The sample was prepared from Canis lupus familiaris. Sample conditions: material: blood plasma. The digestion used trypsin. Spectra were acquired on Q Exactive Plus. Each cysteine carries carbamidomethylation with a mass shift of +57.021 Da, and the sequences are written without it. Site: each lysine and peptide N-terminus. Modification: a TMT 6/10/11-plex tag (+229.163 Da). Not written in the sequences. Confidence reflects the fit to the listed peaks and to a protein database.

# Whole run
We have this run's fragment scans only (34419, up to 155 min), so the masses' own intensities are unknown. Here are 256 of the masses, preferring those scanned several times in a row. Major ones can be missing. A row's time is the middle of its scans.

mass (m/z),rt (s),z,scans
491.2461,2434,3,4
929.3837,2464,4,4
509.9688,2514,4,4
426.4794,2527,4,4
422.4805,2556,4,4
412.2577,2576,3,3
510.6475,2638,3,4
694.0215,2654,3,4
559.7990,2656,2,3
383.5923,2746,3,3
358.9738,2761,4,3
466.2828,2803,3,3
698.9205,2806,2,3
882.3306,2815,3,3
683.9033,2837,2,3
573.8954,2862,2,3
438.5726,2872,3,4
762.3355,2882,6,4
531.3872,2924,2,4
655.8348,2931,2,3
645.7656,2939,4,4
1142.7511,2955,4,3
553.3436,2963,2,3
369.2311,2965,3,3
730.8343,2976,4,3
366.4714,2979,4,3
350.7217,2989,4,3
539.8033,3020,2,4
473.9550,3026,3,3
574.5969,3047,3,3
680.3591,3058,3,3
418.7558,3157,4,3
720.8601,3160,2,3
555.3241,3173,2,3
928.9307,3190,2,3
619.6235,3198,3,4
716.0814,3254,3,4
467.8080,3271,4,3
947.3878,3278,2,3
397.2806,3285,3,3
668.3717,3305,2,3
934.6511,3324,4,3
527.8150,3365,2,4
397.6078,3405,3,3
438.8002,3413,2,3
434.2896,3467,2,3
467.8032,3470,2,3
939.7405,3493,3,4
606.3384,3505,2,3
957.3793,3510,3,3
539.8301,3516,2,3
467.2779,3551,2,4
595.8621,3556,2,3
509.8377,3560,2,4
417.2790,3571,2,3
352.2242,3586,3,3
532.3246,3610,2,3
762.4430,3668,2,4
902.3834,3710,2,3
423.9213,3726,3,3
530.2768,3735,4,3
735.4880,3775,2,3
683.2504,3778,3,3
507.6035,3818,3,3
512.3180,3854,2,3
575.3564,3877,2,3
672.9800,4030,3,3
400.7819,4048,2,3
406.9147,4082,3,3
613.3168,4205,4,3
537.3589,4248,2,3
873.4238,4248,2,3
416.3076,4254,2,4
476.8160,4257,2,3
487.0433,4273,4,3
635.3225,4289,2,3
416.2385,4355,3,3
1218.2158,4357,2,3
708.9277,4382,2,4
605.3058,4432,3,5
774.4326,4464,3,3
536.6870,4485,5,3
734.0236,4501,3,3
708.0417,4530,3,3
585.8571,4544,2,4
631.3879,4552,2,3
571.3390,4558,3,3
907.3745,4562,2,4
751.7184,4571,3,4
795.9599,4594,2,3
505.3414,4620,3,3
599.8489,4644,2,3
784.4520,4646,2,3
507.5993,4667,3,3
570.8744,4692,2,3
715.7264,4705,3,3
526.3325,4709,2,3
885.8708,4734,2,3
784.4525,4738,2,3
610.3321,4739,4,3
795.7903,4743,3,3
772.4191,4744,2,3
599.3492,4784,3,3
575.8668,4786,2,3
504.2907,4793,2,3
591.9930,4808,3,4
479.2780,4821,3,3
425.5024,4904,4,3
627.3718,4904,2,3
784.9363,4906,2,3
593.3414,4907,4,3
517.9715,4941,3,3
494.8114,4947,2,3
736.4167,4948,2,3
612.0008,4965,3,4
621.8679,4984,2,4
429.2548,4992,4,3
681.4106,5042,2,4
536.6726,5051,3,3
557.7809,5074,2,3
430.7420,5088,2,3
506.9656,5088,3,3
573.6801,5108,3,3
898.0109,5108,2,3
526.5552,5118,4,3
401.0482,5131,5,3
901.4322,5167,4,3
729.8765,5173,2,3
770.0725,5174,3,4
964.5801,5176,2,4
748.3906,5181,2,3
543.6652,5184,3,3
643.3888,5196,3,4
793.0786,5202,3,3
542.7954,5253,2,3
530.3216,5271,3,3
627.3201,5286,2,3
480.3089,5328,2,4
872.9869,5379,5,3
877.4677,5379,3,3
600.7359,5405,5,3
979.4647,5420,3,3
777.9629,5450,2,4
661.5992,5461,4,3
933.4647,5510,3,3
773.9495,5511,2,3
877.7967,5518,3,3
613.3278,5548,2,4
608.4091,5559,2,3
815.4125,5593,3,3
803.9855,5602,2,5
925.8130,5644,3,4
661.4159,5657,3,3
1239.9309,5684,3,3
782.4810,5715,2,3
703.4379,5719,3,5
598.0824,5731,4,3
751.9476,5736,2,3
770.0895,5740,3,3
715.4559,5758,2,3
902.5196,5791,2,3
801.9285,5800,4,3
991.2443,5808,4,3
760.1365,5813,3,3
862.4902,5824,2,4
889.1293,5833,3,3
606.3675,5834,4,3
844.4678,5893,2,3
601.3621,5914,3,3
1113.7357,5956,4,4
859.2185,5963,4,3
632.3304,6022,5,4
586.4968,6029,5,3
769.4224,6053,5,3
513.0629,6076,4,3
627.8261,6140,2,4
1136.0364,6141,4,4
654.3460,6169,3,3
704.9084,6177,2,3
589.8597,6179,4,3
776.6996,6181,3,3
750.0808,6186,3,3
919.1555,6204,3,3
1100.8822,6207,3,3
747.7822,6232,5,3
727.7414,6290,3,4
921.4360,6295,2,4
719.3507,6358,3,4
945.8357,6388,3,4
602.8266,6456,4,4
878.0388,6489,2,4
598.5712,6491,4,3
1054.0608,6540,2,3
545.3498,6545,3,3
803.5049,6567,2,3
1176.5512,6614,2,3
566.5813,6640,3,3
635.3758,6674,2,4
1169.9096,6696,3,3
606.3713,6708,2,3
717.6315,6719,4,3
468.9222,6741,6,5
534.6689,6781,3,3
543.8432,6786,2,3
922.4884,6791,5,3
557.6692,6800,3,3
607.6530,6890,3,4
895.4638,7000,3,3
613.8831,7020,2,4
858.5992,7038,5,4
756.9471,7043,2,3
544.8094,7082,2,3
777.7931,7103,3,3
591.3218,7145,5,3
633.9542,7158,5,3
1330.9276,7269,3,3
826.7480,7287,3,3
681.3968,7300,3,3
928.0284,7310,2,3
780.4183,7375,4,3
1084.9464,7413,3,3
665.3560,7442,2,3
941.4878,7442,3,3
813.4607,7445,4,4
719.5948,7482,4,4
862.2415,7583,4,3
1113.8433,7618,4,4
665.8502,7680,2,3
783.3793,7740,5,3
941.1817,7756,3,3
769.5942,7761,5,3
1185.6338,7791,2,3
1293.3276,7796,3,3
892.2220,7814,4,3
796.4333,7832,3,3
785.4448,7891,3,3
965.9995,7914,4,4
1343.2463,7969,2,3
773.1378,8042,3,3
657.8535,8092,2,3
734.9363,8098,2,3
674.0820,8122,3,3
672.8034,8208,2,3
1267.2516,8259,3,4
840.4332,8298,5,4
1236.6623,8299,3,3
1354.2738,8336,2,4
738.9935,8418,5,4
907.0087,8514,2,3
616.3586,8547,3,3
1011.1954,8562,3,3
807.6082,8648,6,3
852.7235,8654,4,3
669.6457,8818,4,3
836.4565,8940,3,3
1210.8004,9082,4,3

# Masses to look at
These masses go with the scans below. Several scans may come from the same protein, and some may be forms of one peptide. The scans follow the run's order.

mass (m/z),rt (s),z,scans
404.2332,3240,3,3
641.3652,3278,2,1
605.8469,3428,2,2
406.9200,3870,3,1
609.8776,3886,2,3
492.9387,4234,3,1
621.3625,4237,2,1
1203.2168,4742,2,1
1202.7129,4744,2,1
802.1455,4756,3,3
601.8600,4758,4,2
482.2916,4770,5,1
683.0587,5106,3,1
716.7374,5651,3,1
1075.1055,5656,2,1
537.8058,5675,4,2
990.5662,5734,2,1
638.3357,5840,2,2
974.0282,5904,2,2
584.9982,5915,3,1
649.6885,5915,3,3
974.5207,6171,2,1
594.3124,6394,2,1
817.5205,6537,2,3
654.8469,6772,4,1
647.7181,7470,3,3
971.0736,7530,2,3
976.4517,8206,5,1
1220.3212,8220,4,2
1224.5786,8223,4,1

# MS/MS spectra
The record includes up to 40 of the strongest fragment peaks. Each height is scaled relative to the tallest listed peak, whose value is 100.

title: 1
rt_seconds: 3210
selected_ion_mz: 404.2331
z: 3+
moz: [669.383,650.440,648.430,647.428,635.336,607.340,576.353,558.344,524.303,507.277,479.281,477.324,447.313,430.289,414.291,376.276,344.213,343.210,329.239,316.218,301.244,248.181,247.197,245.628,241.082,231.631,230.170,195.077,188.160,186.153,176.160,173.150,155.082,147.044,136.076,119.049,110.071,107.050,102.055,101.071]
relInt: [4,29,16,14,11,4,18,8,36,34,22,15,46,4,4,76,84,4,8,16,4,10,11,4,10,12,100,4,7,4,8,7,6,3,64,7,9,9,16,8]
Peak assignments: 376.276 -> y(1)+ +K, 447.313 -> y(2)+ +A, 576.353 -> y(3)+ +E, 344.213 -> b(2)+ +GG, 507.277 -> b(3)+ +Y, 635.336 -> b(4)+ +Q, 430.289 -> y(2)-NH3+, 558.344 -> y(3)-H2O+, 316.218 -> a(2)+, 479.281 -> a(3)+, 607.340 -> a(4)+, 101.071 -> Imm-Q, 102.055 -> Imm-E, 136.076 -> Imm-Y, 230.170 -> cleaved tag
Leading candidate: GGYQEAK, probability 98%
From: Riboflavin kinase (A0A8C0Q1P7)

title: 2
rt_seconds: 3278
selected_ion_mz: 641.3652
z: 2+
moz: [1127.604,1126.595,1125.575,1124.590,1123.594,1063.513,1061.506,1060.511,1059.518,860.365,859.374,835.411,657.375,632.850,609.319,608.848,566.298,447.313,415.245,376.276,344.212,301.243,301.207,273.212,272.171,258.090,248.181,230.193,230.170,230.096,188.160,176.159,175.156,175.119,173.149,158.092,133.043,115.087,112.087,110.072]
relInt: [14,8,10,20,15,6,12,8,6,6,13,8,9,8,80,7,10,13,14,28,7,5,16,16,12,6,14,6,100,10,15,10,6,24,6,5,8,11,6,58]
Against scan 1, the neutral mass is about 71.04 Da heavier. Recurring here: that scan's y(1)+ and y(2)+. Moved by the same mass: that scan's b(2)+ to 415.245 (b(3)+ here).
Peak assignments: 376.276 -> y(1)+ +K, 447.313 -> y(2)+ +A, 301.207 -> b(1)+ +A, 415.245 -> b(3)+ +GG, 835.411 -> b(6)+ +YQE, 273.212 -> a(1)+, 632.850 -> parent-NH3++, 230.170 -> cleaved tag
Leading candidate: AGGYQEAK, probability 95%
From: Riboflavin kinase (A0A8C0Q1P7)

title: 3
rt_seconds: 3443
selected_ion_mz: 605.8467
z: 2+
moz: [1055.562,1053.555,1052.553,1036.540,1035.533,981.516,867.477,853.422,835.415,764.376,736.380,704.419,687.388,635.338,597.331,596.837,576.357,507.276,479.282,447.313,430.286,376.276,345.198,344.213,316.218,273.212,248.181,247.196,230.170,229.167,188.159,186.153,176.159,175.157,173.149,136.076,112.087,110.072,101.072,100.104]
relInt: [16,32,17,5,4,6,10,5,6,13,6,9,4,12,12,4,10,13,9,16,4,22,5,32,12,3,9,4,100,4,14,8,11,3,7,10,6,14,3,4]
Same neutral mass as scan 1, at another charge, but 4 min later. Shared peaks include scan 1's b(2)+, b(3)+, b(4)+, y(1)+, y(2)+ and y(3)+.
Peak assignments: 376.276 -> y(1)+ +K, 447.313 -> y(2)+ +A, 576.357 -> y(3)+ +E, 704.419 -> y(4)+ +Q, 867.477 -> y(5)+ +Y, 344.213 -> b(2)+ +GG, 507.276 -> b(3)+ +Y, 635.338 -> b(4)+ +Q, 764.376 -> b(5)+ +E, 835.415 -> b(6)+ +A, 430.286 -> y(2)-NH3+, 687.388 -> y(4)-NH3+, 316.218 -> a(2)+, 479.282 -> a(3)+, 736.380 -> a(5)+, 596.837 -> parent-H2O++, 597.331 -> parent-NH3++, 101.072 -> Imm-Q, 136.076 -> Imm-Y, 230.170 -> cleaved tag
Leading candidate: GGYQEAK, probability 98%
From: Riboflavin kinase (A0A8C0Q1P7)

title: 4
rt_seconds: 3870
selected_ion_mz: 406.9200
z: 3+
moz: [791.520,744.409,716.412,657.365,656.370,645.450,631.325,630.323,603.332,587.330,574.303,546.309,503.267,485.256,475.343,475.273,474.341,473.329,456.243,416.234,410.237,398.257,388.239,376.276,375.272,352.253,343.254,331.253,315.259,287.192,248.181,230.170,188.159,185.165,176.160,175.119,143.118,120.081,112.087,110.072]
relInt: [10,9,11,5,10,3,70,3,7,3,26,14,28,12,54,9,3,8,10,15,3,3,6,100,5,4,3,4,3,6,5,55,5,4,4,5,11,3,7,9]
Peak assignments: 376.276 -> y(1)+ +K, 475.343 -> y(2)+ +V, 645.450 -> y(4)+ +GL, 287.192 -> b(1)+ +G, 416.234 -> b(2)+ +E, 503.267 -> b(3)+ +S, 574.303 -> b(4)+ +A, 631.325 -> b(5)+ +G, 744.409 -> b(6)+ +L, 485.256 -> b(3)-H2O+, 388.239 -> a(2)+, 475.273 -> a(3)+, 546.309 -> a(4)+, 603.332 -> a(5)+, 716.412 -> a(6)+, 230.170 -> cleaved tag
Leading candidate: GESAGLVK, probability 99%
From: Inter-alpha-trypsin inhibitor heavy chain 4 (ITIH4, A0A8C0M760)

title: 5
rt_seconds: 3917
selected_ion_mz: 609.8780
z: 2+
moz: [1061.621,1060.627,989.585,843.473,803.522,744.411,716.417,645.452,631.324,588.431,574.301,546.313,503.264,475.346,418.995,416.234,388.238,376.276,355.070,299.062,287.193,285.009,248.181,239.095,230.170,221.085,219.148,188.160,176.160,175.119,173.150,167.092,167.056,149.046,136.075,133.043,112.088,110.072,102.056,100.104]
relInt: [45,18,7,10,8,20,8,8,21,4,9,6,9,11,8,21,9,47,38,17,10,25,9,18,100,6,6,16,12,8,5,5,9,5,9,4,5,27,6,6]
The same neutral mass as scan 4, in a different charge state. Recurring here: that scan's b(2)+, b(3)+, b(4)+, b(5)+, b(6)+, y(1)+, y(2)+ and y(4)+.
Peak assignments: 376.276 -> y(1)+ +K, 475.346 -> y(2)+ +V, 588.431 -> y(3)+ +L, 645.452 -> y(4)+ +G, 803.522 -> y(6)+ +SA, 287.193 -> b(1)+ +G, 416.234 -> b(2)+ +E, 503.264 -> b(3)+ +S, 574.301 -> b(4)+ +A, 631.324 -> b(5)+ +G, 744.411 -> b(6)+ +L, 843.473 -> b(7)+ +V, 388.238 -> a(2)+, 546.313 -> a(4)+, 716.417 -> a(6)+, 102.056 -> Imm-E, 230.170 -> cleaved tag
Leading candidate: GESAGLVK, probability 99%
From: Inter-alpha-trypsin inhibitor heavy chain 4 (ITIH4, A0A8C0M760)

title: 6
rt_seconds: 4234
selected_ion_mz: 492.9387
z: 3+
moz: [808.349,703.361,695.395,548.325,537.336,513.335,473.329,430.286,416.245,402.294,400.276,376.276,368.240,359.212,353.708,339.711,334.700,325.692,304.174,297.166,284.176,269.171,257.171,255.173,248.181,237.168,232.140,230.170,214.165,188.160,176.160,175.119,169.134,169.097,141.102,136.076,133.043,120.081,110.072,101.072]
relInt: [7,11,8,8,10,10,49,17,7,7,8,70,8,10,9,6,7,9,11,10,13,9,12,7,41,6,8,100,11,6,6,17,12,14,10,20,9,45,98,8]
Peak assignments: 376.276 -> y(1)+ +K, 513.335 -> y(2)+ +H, 257.171 -> y(2)++, 703.361 -> b(4)+, 110.072 -> Imm-H, 120.081 -> Imm-F, 230.170 -> cleaved tag
Leading candidate: WETGFNHK, probability 95%
From: Serpin family A member 5 (A0A8C0N618)

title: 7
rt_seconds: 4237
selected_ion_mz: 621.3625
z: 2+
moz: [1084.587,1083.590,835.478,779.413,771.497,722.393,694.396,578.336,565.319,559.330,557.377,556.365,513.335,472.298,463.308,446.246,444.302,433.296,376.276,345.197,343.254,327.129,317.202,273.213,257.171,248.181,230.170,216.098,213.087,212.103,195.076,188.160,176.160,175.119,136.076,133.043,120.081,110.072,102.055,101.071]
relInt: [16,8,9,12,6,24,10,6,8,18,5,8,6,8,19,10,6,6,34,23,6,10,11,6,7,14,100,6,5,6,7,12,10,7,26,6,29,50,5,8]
Peak assignments: 376.276 -> y(1)+ +K, 463.308 -> y(2)+ +S, 578.336 -> y(3)+ +D, 317.202 -> b(1)+ +S, 565.319 -> b(3)+ +FT, 779.413 -> b(5)+ +VD, 120.081 -> Imm-F, 230.170 -> cleaved tag
Leading candidate: SFTVDSK, probability 98%
From: Inter-alpha-trypsin inhibitor heavy chain 4 (ITIH4, A0A8C0M760)

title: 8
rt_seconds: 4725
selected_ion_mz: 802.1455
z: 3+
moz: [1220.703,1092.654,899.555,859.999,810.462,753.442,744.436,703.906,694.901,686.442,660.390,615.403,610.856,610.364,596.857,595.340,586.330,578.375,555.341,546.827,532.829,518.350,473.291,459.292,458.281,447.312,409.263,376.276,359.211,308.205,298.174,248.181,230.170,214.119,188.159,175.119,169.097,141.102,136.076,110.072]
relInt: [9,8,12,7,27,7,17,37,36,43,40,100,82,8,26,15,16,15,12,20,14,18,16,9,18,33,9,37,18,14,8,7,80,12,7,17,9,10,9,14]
Peak assignments: 376.276 -> y(1)+ +K, 447.312 -> y(2)+ +A, 518.350 -> y(3)+ +A, 615.403 -> y(4)+ +P, 308.205 -> y(4)++, 686.442 -> y(5)+ +A, 899.555 -> y(7)+ +NV, 409.263 -> b(3)++ +KTE, 473.291 -> b(4)++ +Q, 1092.654 -> b(5)+ +F, 546.827 -> b(5)++, 1220.703 -> b(6)+ +Q, 610.856 -> b(6)++, 660.390 -> b(7)++ +V, 703.906 -> b(8)++ +S, 753.442 -> b(9)++ +V, 810.462 -> b(10)++ +N, 859.999 -> b(11)++ +V, 694.901 -> b(8)-H2O++, 744.436 -> b(9)-H2O++, 141.102 -> AP-CO internal, 169.097 -> AP internal, 214.119 -> VN internal, 230.170 -> cleaved tag
Leading candidate: KTEQFQVSVNVAPAAK, probability 99%
From: Inter-alpha-trypsin inhibitor heavy chain 4 (ITIH4, A0A8C0M760)

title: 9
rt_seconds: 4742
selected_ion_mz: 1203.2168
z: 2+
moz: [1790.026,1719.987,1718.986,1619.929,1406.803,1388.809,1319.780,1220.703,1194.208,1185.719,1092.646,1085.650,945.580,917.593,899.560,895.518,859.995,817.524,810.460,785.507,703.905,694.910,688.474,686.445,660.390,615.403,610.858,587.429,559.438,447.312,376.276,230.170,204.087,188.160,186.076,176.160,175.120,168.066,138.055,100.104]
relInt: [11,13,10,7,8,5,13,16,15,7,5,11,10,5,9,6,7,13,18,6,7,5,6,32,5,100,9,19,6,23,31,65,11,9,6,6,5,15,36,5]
Peak assignments: 376.276 -> y(1)+ +K, 447.312 -> y(2)+ +A, 615.403 -> y(4)+ +PA, 686.445 -> y(5)+ +A, 785.507 -> y(6)+ +V, 899.560 -> y(7)+ +N, 1085.650 -> y(9)+ +SV, 587.429 -> b(1)+ +K, 688.474 -> b(2)+ +T, 817.524 -> b(3)+ +E, 945.580 -> b(4)+ +Q, 1092.646 -> b(5)+ +F, 1220.703 -> b(6)+ +Q, 1319.780 -> b(7)+ +V, 1406.803 -> b(8)+ +S, 703.905 -> b(8)++, 1619.929 -> b(10)+ +VN, 810.460 -> b(10)++, 1718.986 -> b(11)+ +V, 859.995 -> b(11)++, 1790.026 -> b(12)+ +A, 895.518 -> b(12)++, 1388.809 -> b(8)-H2O+, 559.438 -> a(1)+, 1194.208 -> parent-NH3++, 230.170 -> cleaved tag, 1719.987 -> b(11)+ M+1
Leading candidate: KTEQFQVSVNVAPAAK picked at isotope +1, probability 99%
From: Inter-alpha-trypsin inhibitor heavy chain 4 (ITIH4, A0A8C0M760)

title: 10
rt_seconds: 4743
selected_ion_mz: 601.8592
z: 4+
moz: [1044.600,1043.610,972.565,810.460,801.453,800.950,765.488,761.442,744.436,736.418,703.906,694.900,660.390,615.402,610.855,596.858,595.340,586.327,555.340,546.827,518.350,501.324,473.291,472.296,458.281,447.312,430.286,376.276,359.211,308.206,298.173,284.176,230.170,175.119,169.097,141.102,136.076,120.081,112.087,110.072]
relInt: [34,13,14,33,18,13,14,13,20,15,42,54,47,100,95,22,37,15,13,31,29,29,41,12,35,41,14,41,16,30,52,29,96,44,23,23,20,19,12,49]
Same neutral mass as scan 8, at another charge and at about the same time. Shared peaks include scan 8's b(7)++, b(8)++, b(10)++, y(1)+, y(2)+, y(3)+, y(4)+ and y(4)++.
Peak assignments: 376.276 -> y(1)+ +K, 447.312 -> y(2)+ +A, 518.350 -> y(3)+ +A, 615.402 -> y(4)+ +P, 308.206 -> y(4)++, 473.291 -> b(4)++, 546.827 -> b(5)++ +F, 610.855 -> b(6)++ +Q, 660.390 -> b(7)++ +V, 703.906 -> b(8)++ +S, 810.460 -> b(10)++ +VN, 430.286 -> y(2)-NH3+, 501.324 -> y(3)-NH3+, 694.900 -> b(8)-H2O++, 744.436 -> b(9)-H2O++, 801.453 -> b(10)-H2O++, 141.102 -> AP-CO internal, 169.097 -> AP internal, 120.081 -> Imm-F, 230.170 -> cleaved tag
Leading candidate: KTEQFQVSVNVAPAAK, probability 99%
From: Inter-alpha-trypsin inhibitor heavy chain 4 (ITIH4, A0A8C0M760)

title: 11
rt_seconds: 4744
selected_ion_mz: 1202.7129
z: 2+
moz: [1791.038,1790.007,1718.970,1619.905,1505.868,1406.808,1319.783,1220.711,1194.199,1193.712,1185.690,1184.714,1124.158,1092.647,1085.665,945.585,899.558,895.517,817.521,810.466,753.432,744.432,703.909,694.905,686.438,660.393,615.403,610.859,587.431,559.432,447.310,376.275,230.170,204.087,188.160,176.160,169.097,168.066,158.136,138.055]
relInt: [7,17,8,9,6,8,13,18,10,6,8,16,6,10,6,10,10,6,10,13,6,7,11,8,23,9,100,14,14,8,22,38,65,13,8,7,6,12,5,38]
Same neutral mass as scan 8, at another charge and at about the same time. Recurring here: that scan's b(8)++, b(9)++, b(10)++, y(1)+, y(2)+, y(4)+, y(5)+ and y(7)+.
Peak assignments: 376.275 -> y(1)+ +K, 447.310 -> y(2)+ +A, 615.403 -> y(4)+ +PA, 686.438 -> y(5)+ +A, 899.558 -> y(7)+ +NV, 1085.665 -> y(9)+ +SV, 1184.714 -> y(10)+ +V, 587.431 -> b(1)+ +K, 817.521 -> b(3)+ +TE, 945.585 -> b(4)+ +Q, 1092.647 -> b(5)+ +F, 1220.711 -> b(6)+ +Q, 1319.783 -> b(7)+ +V, 1406.808 -> b(8)+ +S, 703.909 -> b(8)++, 1505.868 -> b(9)+ +V, 753.432 -> b(9)++, 1619.905 -> b(10)+ +N, 810.466 -> b(10)++, 1718.970 -> b(11)+ +V, 1790.007 -> b(12)+ +A, 895.517 -> b(12)++, 694.905 -> b(8)-H2O++, 744.432 -> b(9)-H2O++, 559.432 -> a(1)+, 1193.712 -> parent-H2O++, 1194.199 -> parent-NH3++, 169.097 -> AP internal, 230.170 -> cleaved tag
Leading candidate: KTEQFQVSVNVAPAAK, probability 99%
From: Inter-alpha-trypsin inhibitor heavy chain 4 (ITIH4, A0A8C0M760)

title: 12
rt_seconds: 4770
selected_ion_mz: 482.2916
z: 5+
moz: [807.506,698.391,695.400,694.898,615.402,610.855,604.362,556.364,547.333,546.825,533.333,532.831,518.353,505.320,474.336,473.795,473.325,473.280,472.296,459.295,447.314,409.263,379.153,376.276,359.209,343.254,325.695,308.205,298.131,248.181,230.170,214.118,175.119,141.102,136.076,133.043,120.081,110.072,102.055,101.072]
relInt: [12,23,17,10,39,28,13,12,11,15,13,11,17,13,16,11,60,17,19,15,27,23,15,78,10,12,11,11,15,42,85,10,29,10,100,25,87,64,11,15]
Peak assignments: 376.276 -> y(1)+ +K, 447.314 -> y(2)+ +A, 518.353 -> y(3)+ +A, 615.402 -> y(4)+ +P, 308.205 -> y(4)++, 409.263 -> b(3)++ +KTE, 546.825 -> b(5)++ +QF, 610.855 -> b(6)++ +Q, 694.898 -> b(8)-H2O++, 695.400 -> b(8)-NH3++, 101.072 -> Imm-Q, 102.055 -> Imm-E, 120.081 -> Imm-F, 230.170 -> cleaved tag
Leading candidate: KTEQFQVSVNVAPAAK picked at isotope +3, probability 90%
From: Inter-alpha-trypsin inhibitor heavy chain 4 (ITIH4, A0A8C0M760)

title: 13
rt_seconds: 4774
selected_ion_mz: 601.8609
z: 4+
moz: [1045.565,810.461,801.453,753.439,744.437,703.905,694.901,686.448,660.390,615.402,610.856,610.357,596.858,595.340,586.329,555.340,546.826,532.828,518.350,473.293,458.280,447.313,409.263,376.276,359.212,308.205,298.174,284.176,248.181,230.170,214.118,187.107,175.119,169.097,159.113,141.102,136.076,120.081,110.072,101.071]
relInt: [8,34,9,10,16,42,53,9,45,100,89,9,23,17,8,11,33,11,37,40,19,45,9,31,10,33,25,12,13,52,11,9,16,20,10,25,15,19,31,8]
The same neutral mass as scan 8, at another charge. Recurring here: that scan's b(8)++, b(9)++, b(10)++, y(1)+, y(2)+, y(3)+, y(4)+ and y(4)++.
Peak assignments: 376.276 -> y(1)+ +K, 447.313 -> y(2)+ +A, 518.350 -> y(3)+ +A, 615.402 -> y(4)+ +P, 308.205 -> y(4)++, 409.263 -> b(3)++ +KTE, 473.293 -> b(4)++ +Q, 546.826 -> b(5)++ +F, 610.856 -> b(6)++ +Q, 660.390 -> b(7)++ +V, 703.905 -> b(8)++ +S, 753.439 -> b(9)++ +V, 810.461 -> b(10)++ +N, 694.901 -> b(8)-H2O++, 744.437 -> b(9)-H2O++, 801.453 -> b(10)-H2O++, 141.102 -> AP-CO internal, 159.113 -> VS-CO internal, 169.097 -> AP internal, 187.107 -> VS internal, 214.118 -> VN internal, 101.071 -> Imm-Q, 120.081 -> Imm-F, 230.170 -> cleaved tag
Leading candidate: KTEQFQVSVNVAPAAK, probability 99%
From: Inter-alpha-trypsin inhibitor heavy chain 4 (ITIH4, A0A8C0M760)

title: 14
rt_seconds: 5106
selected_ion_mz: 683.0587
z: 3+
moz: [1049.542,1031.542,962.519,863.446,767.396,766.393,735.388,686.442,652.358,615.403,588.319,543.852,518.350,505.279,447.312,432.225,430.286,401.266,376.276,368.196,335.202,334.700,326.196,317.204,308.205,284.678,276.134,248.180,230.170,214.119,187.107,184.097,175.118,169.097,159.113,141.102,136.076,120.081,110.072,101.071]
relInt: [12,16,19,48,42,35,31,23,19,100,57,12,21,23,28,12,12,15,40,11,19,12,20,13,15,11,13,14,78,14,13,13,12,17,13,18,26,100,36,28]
Against scan 10, this peptide measures about 357.25 Da lighter. The peaks in common include scan 10's y(1)+, y(2)+, y(3)+, y(4)+ and y(4)++.
Peak assignments: 376.276 -> y(1)+ +K, 447.312 -> y(2)+ +A, 518.350 -> y(3)+ +A, 615.403 -> y(4)+ +P, 308.205 -> y(4)++, 686.442 -> y(5)+ +A, 588.319 -> b(3)+ +TEQ, 735.388 -> b(4)+ +F, 863.446 -> b(5)+ +Q, 962.519 -> b(6)+ +V, 1049.542 -> b(7)+ +S, 430.286 -> y(2)-NH3+, 1031.542 -> b(7)-H2O+, 141.102 -> AP-CO internal, 159.113 -> VS-CO internal, 169.097 -> AP internal, 187.107 -> VS internal, 214.119 -> VN internal, 276.134 -> QF internal, 101.071 -> Imm-Q, 120.081 -> Imm-F, 230.170 -> cleaved tag
Leading candidate: TEQFQVSVNVAPAAK, probability 99%
From: Inter-alpha-trypsin inhibitor heavy chain 4 (ITIH4, A0A8C0M760)

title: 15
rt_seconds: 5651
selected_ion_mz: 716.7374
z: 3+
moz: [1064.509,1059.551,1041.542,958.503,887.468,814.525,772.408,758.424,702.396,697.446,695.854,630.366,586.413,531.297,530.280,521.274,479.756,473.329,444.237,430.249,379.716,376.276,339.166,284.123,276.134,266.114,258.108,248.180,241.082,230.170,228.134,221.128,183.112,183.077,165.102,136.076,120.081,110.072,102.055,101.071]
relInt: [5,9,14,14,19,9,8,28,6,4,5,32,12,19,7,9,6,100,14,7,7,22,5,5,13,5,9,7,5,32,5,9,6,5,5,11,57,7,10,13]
Peak assignments: 376.276 -> y(1)+ +K, 473.329 -> y(2)+ +P, 586.413 -> y(3)+ +L, 814.525 -> y(5)+ +VE, 430.249 -> b(2)+ +AE, 531.297 -> b(3)+ +T, 630.366 -> b(4)+ +V, 758.424 -> b(5)+ +Q, 887.468 -> b(6)+ +E, 958.503 -> b(7)+ +A, 1059.551 -> b(8)+ +T, 697.446 -> y(4)-H2O+, 1041.542 -> b(8)-H2O+, 228.134 -> VQ internal, 258.108 -> QE internal, 276.134 -> FQ internal, 101.071 -> Imm-Q, 102.055 -> Imm-E, 120.081 -> Imm-F, 230.170 -> cleaved tag
Leading candidate: AETVQEATFQVELPK, probability 99%
From: Inter-alpha-trypsin inhibitor heavy chain 4 (ITIH4, A0A8C0M760)

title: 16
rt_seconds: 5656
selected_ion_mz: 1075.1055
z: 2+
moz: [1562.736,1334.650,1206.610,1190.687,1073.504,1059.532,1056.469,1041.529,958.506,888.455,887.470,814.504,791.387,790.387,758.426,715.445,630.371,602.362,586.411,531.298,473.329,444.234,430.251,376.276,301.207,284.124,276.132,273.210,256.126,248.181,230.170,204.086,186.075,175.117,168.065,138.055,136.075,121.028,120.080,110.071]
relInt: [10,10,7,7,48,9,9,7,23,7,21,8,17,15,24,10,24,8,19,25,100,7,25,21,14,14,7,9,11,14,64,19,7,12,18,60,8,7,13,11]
Peak assignments: 376.276 -> y(1)+ +K, 473.329 -> y(2)+ +P, 586.411 -> y(3)+ +L, 715.445 -> y(4)+ +E, 1190.687 -> y(8)+, 301.207 -> b(1)+ +A, 430.251 -> b(2)+ +E, 531.298 -> b(3)+ +T, 630.371 -> b(4)+ +V, 758.426 -> b(5)+ +Q, 887.470 -> b(6)+ +E, 958.506 -> b(7)+ +A, 1206.610 -> b(9)+ +TF, 1041.529 -> b(8)-H2O+, 273.210 -> a(1)+, 120.080 -> Imm-F, 230.170 -> cleaved tag
Leading candidate: AETVQEATFQVELPK picked at isotope +1, probability 99%
From: Inter-alpha-trypsin inhibitor heavy chain 4 (ITIH4, A0A8C0M760)

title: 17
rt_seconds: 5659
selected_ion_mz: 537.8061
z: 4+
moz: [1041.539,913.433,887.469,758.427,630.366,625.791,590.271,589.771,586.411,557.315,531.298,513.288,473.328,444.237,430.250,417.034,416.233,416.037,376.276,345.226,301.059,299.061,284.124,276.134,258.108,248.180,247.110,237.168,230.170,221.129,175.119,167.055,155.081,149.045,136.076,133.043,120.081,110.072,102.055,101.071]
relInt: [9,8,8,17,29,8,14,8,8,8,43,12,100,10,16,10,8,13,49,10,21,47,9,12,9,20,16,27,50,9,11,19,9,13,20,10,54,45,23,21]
The same neutral mass as scan 15, at another charge and at about the same time. Shared peaks include scan 15's b(2)+, b(3)+, b(4)+, b(5)+, b(6)+, y(1)+, y(2)+ and y(3)+.
Peak assignments: 376.276 -> y(1)+ +K, 473.328 -> y(2)+ +P, 237.168 -> y(2)++, 586.411 -> y(3)+ +L, 430.250 -> b(2)+ +AE, 531.298 -> b(3)+ +T, 630.366 -> b(4)+ +V, 758.427 -> b(5)+ +Q, 887.469 -> b(6)+ +E, 513.288 -> b(3)-H2O+, 1041.539 -> b(8)-H2O+, 258.108 -> QE internal, 276.134 -> FQ internal, 101.071 -> Imm-Q, 102.055 -> Imm-E, 120.081 -> Imm-F, 230.170 -> cleaved tag
Leading candidate: AETVQEATFQVELPK, probability 99%
From: Inter-alpha-trypsin inhibitor heavy chain 4 (ITIH4, A0A8C0M760)

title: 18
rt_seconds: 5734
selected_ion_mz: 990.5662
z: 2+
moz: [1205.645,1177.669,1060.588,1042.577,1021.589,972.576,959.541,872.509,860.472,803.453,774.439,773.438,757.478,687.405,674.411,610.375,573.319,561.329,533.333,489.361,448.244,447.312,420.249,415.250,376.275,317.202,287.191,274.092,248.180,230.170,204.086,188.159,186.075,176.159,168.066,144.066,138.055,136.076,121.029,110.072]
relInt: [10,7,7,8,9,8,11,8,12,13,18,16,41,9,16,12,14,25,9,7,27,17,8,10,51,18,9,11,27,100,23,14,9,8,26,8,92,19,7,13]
Peak assignments: 376.275 -> y(1)+ +K, 489.361 -> y(2)+ +I, 757.478 -> y(5)+ +PGN, 1021.589 -> y(7)+ +TY, 1177.669 -> y(9)+ +GV, 317.202 -> b(1)+ +S, 448.244 -> b(2)+ +M, 561.329 -> b(3)+ +I, 674.411 -> b(4)+ +I, 803.453 -> b(5)+ +E, 860.472 -> b(6)+ +G, 959.541 -> b(7)+ +V, 1060.588 -> b(8)+ +T, 1042.577 -> b(8)-H2O+, 1205.645 -> b(9)-H2O+, 420.249 -> a(2)+, 533.333 -> a(3)+, 136.076 -> Imm-Y, 230.170 -> cleaved tag
Leading candidate: SMIIEGVTYPGNIK, probability 99%
From: Inter-alpha-trypsin inhibitor heavy chain 4 (ITIH4, A0A8C0M760)

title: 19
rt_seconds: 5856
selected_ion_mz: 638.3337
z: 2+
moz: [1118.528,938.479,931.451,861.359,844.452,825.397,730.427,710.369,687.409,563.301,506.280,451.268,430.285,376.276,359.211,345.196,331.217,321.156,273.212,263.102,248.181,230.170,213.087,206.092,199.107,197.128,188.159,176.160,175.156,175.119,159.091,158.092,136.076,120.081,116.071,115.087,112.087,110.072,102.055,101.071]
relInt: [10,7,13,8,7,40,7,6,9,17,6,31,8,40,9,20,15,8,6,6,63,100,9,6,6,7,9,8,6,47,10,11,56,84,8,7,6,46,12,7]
Peak assignments: 175.119 -> y(1)+ +R, 451.268 -> y(3)+ +LY, 345.196 -> b(1)+ +D, 563.301 -> b(3)+ +FA, 710.369 -> b(4)+ +F, 825.397 -> b(5)+ +D, 938.479 -> b(6)+ +L, 158.092 -> y(1)-NH3+, 321.156 -> y(2)-NH3+, 263.102 -> FD internal, 112.087 -> Imm-R-NH3, 120.081 -> Imm-F, 136.076 -> Imm-Y, 230.170 -> cleaved tag
Leading candidate: DFAFDLYR, probability 99%
From: Serpin family A member 5 (A0A8C0N618)

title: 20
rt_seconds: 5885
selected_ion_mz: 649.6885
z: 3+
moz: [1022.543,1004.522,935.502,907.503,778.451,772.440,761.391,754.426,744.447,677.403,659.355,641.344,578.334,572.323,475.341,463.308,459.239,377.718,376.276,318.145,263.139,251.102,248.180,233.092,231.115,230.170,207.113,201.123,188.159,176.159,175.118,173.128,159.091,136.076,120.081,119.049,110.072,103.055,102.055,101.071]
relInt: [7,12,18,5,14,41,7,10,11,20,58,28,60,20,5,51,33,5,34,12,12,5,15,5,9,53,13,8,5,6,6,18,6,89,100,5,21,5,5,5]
Relative to scan 7, this peptide measures about 705.33 Da heavier. The peaks in common include that scan's y(1)+, y(2)+ and y(3)+. Moved by the same mass: scan 7's b(1)+ to 1022.543 (b(7)+ here).
Peak assignments: 376.276 -> y(1)+ +K, 463.308 -> y(2)+ +S, 578.334 -> y(3)+ +D, 677.403 -> y(4)+ +V, 778.451 -> y(5)+ +T, 459.239 -> b(2)+ +ND, 572.323 -> b(3)+ +I, 659.355 -> b(4)+ +S, 772.440 -> b(5)+ +I, 935.502 -> b(6)+ +Y, 1022.543 -> b(7)+ +S, 907.503 -> y(6)-H2O+, 641.344 -> b(4)-H2O+, 754.426 -> b(5)-H2O+, 1004.522 -> b(7)-H2O+, 744.447 -> a(5)+, 173.128 -> IS-CO internal, 201.123 -> IS internal, 233.092 -> YS-H2O internal, 251.102 -> YS internal, 120.081 -> Imm-F, 136.076 -> Imm-Y, 230.170 -> cleaved tag
Leading candidate: NDISIYSFTVDSK, probability 99%
From: Inter-alpha-trypsin inhibitor heavy chain 4 (ITIH4, A0A8C0M760)

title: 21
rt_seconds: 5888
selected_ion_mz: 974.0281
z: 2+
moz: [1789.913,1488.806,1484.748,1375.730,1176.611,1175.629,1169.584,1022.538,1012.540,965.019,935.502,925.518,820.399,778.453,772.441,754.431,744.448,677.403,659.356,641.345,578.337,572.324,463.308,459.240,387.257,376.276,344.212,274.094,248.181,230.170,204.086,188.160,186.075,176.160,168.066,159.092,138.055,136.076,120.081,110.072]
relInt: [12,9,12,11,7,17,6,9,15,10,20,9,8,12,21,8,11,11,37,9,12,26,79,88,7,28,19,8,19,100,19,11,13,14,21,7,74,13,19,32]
The same neutral mass as scan 20, in a different charge state and at about the same time. Shared peaks include that scan's b(5)+, b(6)+, b(7)+, y(1)+, y(2)+, y(3)+, y(4)+ and y(5)+.
Peak assignments: 376.276 -> y(1)+ +K, 463.308 -> y(2)+ +S, 578.337 -> y(3)+ +D, 677.403 -> y(4)+ +V, 778.453 -> y(5)+ +T, 925.518 -> y(6)+ +F, 1012.540 -> y(7)+ +S, 1375.730 -> y(10)+ +SIY, 1488.806 -> y(11)+ +I, 344.212 -> b(1)+ +N, 459.240 -> b(2)+ +D, 572.324 -> b(3)+ +I, 659.356 -> b(4)+ +S, 772.441 -> b(5)+ +I, 935.502 -> b(6)+ +Y, 1022.538 -> b(7)+ +S, 1484.748 -> b(11)+, 641.345 -> b(4)-H2O+, 754.431 -> b(5)-H2O+, 744.448 -> a(5)+, 965.019 -> parent-H2O++, 120.081 -> Imm-F, 136.076 -> Imm-Y, 230.170 -> cleaved tag
Leading candidate: NDISIYSFTVDSK, probability 99%
From: Inter-alpha-trypsin inhibitor heavy chain 4 (ITIH4, A0A8C0M760)

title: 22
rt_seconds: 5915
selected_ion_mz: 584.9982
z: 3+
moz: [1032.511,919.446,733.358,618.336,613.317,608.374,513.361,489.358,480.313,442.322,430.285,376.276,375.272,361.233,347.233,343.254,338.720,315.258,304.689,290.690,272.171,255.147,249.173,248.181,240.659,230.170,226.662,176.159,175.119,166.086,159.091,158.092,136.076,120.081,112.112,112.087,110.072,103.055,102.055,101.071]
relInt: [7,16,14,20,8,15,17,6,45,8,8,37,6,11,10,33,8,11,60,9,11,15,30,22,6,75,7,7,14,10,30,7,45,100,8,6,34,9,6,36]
Peak assignments: 175.119 -> y(1)+ +R, 272.171 -> y(2)+ +P, 618.336 -> y(5)+ +FAQ, 733.358 -> y(6)+ +D, 919.446 -> y(7)+ +W, 1032.511 -> y(8)+ +L, 343.254 -> b(1)+ +I, 480.313 -> b(2)+ +H, 240.659 -> b(2)++, 608.374 -> b(3)+ +Q, 304.689 -> b(3)++, 361.233 -> b(4)++ +L, 158.092 -> y(1)-NH3+, 255.147 -> y(2)-NH3+, 315.258 -> a(1)+, 101.071 -> Imm-Q, 110.072 -> Imm-H, 112.087 -> Imm-R-NH3, 120.081 -> Imm-F, 159.091 -> Imm-W, 230.170 -> cleaved tag
Leading candidate: IHQLLWDFAQPR, probability 99%
From: Serpin family A member 5 (A0A8C0N618)

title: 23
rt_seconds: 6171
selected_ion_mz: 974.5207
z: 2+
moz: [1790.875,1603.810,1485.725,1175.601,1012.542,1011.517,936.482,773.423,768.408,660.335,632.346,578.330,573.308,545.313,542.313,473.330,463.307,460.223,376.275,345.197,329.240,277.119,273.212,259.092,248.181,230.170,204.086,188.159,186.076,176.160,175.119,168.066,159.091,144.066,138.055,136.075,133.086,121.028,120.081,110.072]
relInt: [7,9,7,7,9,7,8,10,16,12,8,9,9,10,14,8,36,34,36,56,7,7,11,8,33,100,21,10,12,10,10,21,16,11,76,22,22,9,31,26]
Against scan 20, the neutral mass is about 0.98 Da heavier. The peaks in common include that scan's y(1)+, y(2)+ and y(3)+. Shifted by that mass: that scan's b(2)+ to 460.223, b(3)+ to 573.308, b(4)+ to 660.335, b(5)+ to 773.423, b(6)+ to 936.482.
Peak assignments: 376.275 -> y(1)+ +K, 463.307 -> y(2)+ +S, 578.330 -> y(3)+ +D, 1012.542 -> y(7)+, 1175.601 -> y(8)+ +Y, 1603.810 -> y(12)+, 345.197 -> b(1)+ +N[+0.9840], 460.223 -> b(2)+ +D, 573.308 -> b(3)+ +I, 660.335 -> b(4)+ +S, 773.423 -> b(5)+ +I, 936.482 -> b(6)+ +Y, 1485.725 -> b(11)+, 545.313 -> a(3)+, 632.346 -> a(4)+, 120.081 -> Imm-F, 136.075 -> Imm-Y, 230.170 -> cleaved tag
Leading candidate: N[+0.9840]DISIYSFTVDSK, probability 99%
From: Inter-alpha-trypsin inhibitor heavy chain 4 (ITIH4, A0A8C0M760)

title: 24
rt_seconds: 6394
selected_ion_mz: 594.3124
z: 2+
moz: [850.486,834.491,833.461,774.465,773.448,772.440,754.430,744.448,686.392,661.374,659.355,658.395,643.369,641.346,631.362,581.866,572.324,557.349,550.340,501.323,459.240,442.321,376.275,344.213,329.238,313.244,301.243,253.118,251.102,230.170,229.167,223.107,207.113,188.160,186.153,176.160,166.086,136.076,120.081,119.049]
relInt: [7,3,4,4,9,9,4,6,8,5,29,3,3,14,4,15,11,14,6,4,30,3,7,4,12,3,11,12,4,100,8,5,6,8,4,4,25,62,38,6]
Compared with scan 21, the neutral mass is about 759.43 Da lighter. The peaks in common include that scan's b(1)+, b(2)+, b(3)+, b(4)+ and b(5)+. Shifted by that mass: that scan's y(6)+ to 166.086 (y(1)+ here).
Peak assignments: 166.086 -> y(1)+ +F, 253.118 -> y(2)+ +S, 344.213 -> b(1)+ +N, 459.240 -> b(2)+ +D, 572.324 -> b(3)+ +I, 659.355 -> b(4)+ +S, 772.440 -> b(5)+ +I, 641.346 -> b(4)-H2O+, 754.430 -> b(5)-H2O+, 631.362 -> a(4)+, 744.448 -> a(5)+, 223.107 -> YS-CO internal, 251.102 -> YS internal, 120.081 -> Imm-F, 136.076 -> Imm-Y, 230.170 -> cleaved tag
Leading candidate: NDISIYSF, probability 99%
From: Inter-alpha-trypsin inhibitor heavy chain 4 (ITIH4, A0A8C0M760)

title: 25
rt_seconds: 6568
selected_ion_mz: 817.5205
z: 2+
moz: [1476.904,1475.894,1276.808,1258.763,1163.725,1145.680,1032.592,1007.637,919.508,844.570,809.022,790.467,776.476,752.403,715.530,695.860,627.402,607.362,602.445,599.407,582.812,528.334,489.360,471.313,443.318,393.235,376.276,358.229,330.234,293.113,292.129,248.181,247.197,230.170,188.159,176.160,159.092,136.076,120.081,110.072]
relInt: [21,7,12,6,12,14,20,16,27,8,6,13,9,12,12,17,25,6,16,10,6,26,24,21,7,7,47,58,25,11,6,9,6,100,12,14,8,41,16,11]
Peak assignments: 376.276 -> y(1)+ +K, 489.360 -> y(2)+ +L, 602.445 -> y(3)+ +L, 715.530 -> y(4)+ +L, 844.570 -> y(5)+ +E, 1007.637 -> y(6)+ +Y, 1163.725 -> y(8)+ +GV, 1276.808 -> y(9)+ +L, 358.229 -> b(1)+ +Q, 471.313 -> b(2)+ +L, 528.334 -> b(3)+ +G, 627.402 -> b(4)+ +V, 790.467 -> b(5)+ +Y, 919.508 -> b(6)+ +E, 1032.592 -> b(7)+ +L, 1145.680 -> b(8)+ +L, 1258.763 -> b(9)+ +L, 330.234 -> a(1)+, 443.318 -> a(2)+, 599.407 -> a(4)+, 293.113 -> YE internal, 136.076 -> Imm-Y, 230.170 -> cleaved tag
Leading candidate: QLGVYELLLK, probability 99%
From: Inter-alpha-trypsin inhibitor heavy chain 4 (ITIH4, A0A8C0M760)

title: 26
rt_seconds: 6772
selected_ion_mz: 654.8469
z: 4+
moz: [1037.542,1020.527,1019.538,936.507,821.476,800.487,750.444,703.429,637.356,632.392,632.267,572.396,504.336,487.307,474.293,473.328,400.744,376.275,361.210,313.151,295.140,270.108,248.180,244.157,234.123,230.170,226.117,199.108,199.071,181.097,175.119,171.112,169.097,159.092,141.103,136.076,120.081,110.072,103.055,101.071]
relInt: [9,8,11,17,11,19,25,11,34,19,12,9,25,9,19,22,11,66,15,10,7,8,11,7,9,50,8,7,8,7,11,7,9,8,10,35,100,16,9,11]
Peak assignments: 376.275 -> y(1)+ +K, 504.336 -> y(2)+ +Q, 632.392 -> y(4)+ +GA, 703.429 -> y(5)+ +A, 800.487 -> y(6)+ +P, 400.744 -> y(6)++, 361.210 -> b(1)+ +M, 474.293 -> b(2)+ +L, 637.356 -> b(3)+ +Y, 750.444 -> b(4)+ +L, 821.476 -> b(5)+ +A, 936.507 -> b(6)+ +D, 1037.542 -> b(7)+ +T, 487.307 -> y(2)-NH3+, 244.157 -> y(2)-NH3++, 1019.538 -> b(7)-H2O+, 141.103 -> PA-CO internal, 169.097 -> PA internal, 171.112 -> PT-CO internal, 181.097 -> PT-H2O internal, 199.108 -> PT internal, 226.117 -> PAG internal, 270.108 -> GDP internal, 295.140 -> PTN-H2O internal, 313.151 -> PTN internal, 632.267 -> PTNFGD internal, 101.071 -> Imm-Q, 120.081 -> Imm-F, 136.076 -> Imm-Y, 230.170 -> cleaved tag
Leading candidate: MLYLADTFPTNFGDPAGAQK picked at isotope +1, probability 98%
From: Serpin family A member 5 (A0A8C0N618)

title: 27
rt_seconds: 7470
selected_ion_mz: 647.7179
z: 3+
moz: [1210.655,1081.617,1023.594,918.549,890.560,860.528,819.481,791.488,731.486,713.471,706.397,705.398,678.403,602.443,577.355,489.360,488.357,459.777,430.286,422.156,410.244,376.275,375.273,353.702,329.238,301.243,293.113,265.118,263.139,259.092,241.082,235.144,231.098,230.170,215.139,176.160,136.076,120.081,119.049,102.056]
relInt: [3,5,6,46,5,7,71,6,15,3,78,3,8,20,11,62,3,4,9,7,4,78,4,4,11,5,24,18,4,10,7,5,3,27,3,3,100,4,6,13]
Peak assignments: 376.275 -> y(1)+ +K, 489.360 -> y(2)+ +L, 602.443 -> y(3)+ +L, 731.486 -> y(4)+ +E, 860.528 -> y(5)+ +E, 1023.594 -> y(6)+ +Y, 329.238 -> b(1)+ +V, 430.286 -> b(2)+ +T, 577.355 -> b(3)+ +F, 706.397 -> b(4)+ +E, 819.481 -> b(5)+ +L, 918.549 -> b(6)+ +V, 1081.617 -> b(7)+ +Y, 1210.655 -> b(8)+ +E, 713.471 -> y(4)-H2O+, 301.243 -> a(1)+, 678.403 -> a(4)+, 791.488 -> a(5)+, 890.560 -> a(6)+, 231.098 -> EE-CO internal, 235.144 -> VY-CO internal, 241.082 -> EE-H2O internal, 259.092 -> EE internal, 263.139 -> VY internal, 265.118 -> YE-CO internal, 293.113 -> YE internal, 422.156 -> YEE internal, 102.056 -> Imm-E, 120.081 -> Imm-F, 136.076 -> Imm-Y, 230.170 -> cleaved tag
Leading candidate: VTFELVYEELLK, probability 99%
From: Inter-alpha-trypsin inhibitor heavy chain 4 (ITIH4, A0A8C0M760)

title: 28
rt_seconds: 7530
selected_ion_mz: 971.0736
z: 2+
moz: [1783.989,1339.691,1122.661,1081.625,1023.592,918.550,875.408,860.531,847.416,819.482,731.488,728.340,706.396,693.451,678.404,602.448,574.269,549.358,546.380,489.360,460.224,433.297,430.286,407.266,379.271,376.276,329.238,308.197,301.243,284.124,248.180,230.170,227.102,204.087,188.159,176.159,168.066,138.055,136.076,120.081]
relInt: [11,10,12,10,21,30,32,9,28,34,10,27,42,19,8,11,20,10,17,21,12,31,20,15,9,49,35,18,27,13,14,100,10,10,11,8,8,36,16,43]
The same neutral mass as scan 27, in a different charge state. The peaks in common include scan 27's b(5)+, b(6)+, y(1)+, y(2)+, y(3)+, y(4)+, y(5)+ and y(6)+.
Peak assignments: 376.276 -> y(1)+ +K, 489.360 -> y(2)+ +L, 602.448 -> y(3)+ +L, 731.488 -> y(4)+ +E, 860.531 -> y(5)+ +E, 1023.592 -> y(6)+ +Y, 1122.661 -> y(7)+ +V, 329.238 -> b(1)+ +V, 430.286 -> b(2)+ +T, 706.396 -> b(4)+ +FE, 819.482 -> b(5)+ +L, 918.550 -> b(6)+ +V, 1339.691 -> b(9)+ +YEE, 301.243 -> a(1)+, 549.358 -> a(3)+, 678.404 -> a(4)+, 120.081 -> Imm-F, 136.076 -> Imm-Y, 230.170 -> cleaved tag
Leading candidate: VTFELVYEELLK, probability 99%
From: Inter-alpha-trypsin inhibitor heavy chain 4 (ITIH4, A0A8C0M760)

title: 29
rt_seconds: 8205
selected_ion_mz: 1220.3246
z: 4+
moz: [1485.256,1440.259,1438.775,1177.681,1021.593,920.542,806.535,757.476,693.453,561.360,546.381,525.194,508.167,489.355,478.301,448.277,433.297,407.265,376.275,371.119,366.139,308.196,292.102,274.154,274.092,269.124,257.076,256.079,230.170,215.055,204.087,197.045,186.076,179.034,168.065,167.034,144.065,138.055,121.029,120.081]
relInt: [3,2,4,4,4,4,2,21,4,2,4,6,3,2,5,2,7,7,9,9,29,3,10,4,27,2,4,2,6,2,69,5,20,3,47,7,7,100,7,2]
Peak assignments: no assignments
Leading candidate: no peptide assigned

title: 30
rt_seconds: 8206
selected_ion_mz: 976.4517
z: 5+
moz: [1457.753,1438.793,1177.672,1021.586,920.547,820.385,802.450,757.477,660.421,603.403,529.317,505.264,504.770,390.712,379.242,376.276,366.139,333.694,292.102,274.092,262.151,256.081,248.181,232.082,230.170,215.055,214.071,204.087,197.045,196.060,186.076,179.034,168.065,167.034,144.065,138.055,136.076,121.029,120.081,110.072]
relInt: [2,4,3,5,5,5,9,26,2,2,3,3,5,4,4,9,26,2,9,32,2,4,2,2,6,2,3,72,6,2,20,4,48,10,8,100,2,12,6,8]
Peak assignments: no assignments
Leading candidate: no reliable match

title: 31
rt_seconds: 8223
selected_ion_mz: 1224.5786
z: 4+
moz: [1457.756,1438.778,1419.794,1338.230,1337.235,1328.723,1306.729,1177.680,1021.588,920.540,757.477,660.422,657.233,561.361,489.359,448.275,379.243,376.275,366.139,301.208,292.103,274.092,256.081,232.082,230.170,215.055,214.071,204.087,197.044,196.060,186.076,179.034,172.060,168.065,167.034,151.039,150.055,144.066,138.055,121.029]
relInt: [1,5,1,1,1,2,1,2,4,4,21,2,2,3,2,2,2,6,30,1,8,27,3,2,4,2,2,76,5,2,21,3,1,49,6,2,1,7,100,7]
Peak assignments: 376.275 -> y(1)+ +K, 489.359 -> y(2)+ +I, 660.422 -> y(4)+ +GN, 757.477 -> y(5)+ +P, 379.243 -> y(5)++, 920.540 -> y(6)+ +Y, 1021.588 -> y(7)+ +T, 1177.680 -> y(9)+ +GV, 1306.729 -> y(10)+ +E, 1419.794 -> y(11)+ +I, 301.208 -> b(1)+ +A, 448.275 -> b(2)+ +F, 561.361 -> b(3)+ +I, 138.055 -> oxonium HexNAc fragment, 144.066 -> oxonium HexNAc fragment, 168.065 -> oxonium HexNAc-2H2O, 186.076 -> oxonium HexNAc-H2O, 204.087 -> oxonium HexNAc, 274.092 -> oxonium NeuAc-H2O, 292.103 -> oxonium NeuAc, 366.139 -> oxonium HexHexNAc, 657.233 -> oxonium HexHexNAcNeuAc, 1337.235 -> Y0++, 1438.778 -> Y1++, 230.170 -> cleaved tag
Leading candidate: AFITNFSMIIEGVTYPGNIK with an N-glycan of about 2222 Da, composition not settled, probability 90%
From: Inter-alpha-trypsin inhibitor heavy chain 4 (ITIH4, A0A8C0M760)

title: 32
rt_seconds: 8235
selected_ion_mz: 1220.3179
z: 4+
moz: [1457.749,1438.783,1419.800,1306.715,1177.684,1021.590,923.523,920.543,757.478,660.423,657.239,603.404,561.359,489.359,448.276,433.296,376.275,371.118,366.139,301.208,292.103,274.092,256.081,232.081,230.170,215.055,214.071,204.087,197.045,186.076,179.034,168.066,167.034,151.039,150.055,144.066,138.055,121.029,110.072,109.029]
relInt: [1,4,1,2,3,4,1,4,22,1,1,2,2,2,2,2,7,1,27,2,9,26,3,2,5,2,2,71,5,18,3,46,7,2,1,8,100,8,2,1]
Peak assignments: no assignments
Leading candidate: not identified

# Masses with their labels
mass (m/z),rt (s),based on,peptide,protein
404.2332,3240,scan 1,GGYQEAK,Riboflavin kinase (A0A8C0Q1P7)
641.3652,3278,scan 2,AGGYQEAK,Riboflavin kinase (A0A8C0Q1P7)
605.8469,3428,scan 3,GGYQEAK,Riboflavin kinase (A0A8C0Q1P7)
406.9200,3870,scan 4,GESAGLVK,ITIH4
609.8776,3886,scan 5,GESAGLVK,ITIH4
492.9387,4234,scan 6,WETGFNHK,Serpin family A member 5 (A0A8C0N618)
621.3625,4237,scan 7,SFTVDSK,ITIH4
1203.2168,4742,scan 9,KTEQFQVSVNVAPAAK picked at isotope +1,ITIH4
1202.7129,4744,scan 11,KTEQFQVSVNVAPAAK,ITIH4
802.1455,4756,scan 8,KTEQFQVSVNVAPAAK,ITIH4
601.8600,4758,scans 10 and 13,KTEQFQVSVNVAPAAK,ITIH4
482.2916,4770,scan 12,KTEQFQVSVNVAPAAK picked at isotope +3,ITIH4
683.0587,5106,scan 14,TEQFQVSVNVAPAAK,ITIH4
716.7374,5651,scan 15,AETVQEATFQVELPK,ITIH4
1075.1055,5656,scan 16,AETVQEATFQVELPK picked at isotope +1,ITIH4
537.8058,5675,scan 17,AETVQEATFQVELPK,ITIH4
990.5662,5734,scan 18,SMIIEGVTYPGNIK,ITIH4
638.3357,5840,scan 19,DFAFDLYR,Serpin family A member 5 (A0A8C0N618)
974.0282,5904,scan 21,NDISIYSFTVDSK,ITIH4
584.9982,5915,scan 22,IHQLLWDFAQPR,Serpin family A member 5 (A0A8C0N618)
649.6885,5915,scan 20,NDISIYSFTVDSK,ITIH4
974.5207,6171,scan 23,N[+0.9840]DISIYSFTVDSK,ITIH4
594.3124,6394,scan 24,NDISIYSF,ITIH4
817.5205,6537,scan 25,QLGVYELLLK,ITIH4
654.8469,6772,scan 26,MLYLADTFPTNFGDPAGAQK picked at isotope +1,Serpin family A member 5 (A0A8C0N618)
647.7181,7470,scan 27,VTFELVYEELLK,ITIH4
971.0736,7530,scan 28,VTFELVYEELLK,ITIH4
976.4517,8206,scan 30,unassigned,-
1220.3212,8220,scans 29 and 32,unassigned,-
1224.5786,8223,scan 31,"AFITNFSMIIEGVTYPGNIK with an N-glycan of about 2222 Da, composition not settled",ITIH4

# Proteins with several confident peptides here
- Scans 1, 2 and 3: 2 peptides of Riboflavin kinase (A0A8C0Q1P7). These scans cover residues 116-123 of its 500 residues.
- Scans 4, 5, 7, 8, 9, 10, 11, 12, 13, 14, 15, 16, 17, 18, 20, 21, 23, 24, 25, 27, 28 and 31: 11 peptides of Inter-alpha-trypsin inhibitor heavy chain 4 (ITIH4, A0A8C0M760). These scans cover residues 105-117, 135-149, 151-170, 186-193, 198-225 and 227-236 of its 986 residues.
- Scans 6, 19, 22 and 26: 4 peptides of Serpin family A member 5 (A0A8C0N618). These scans cover residues 148-155, 212-223, 252-271 and 310-317 of its 509 residues.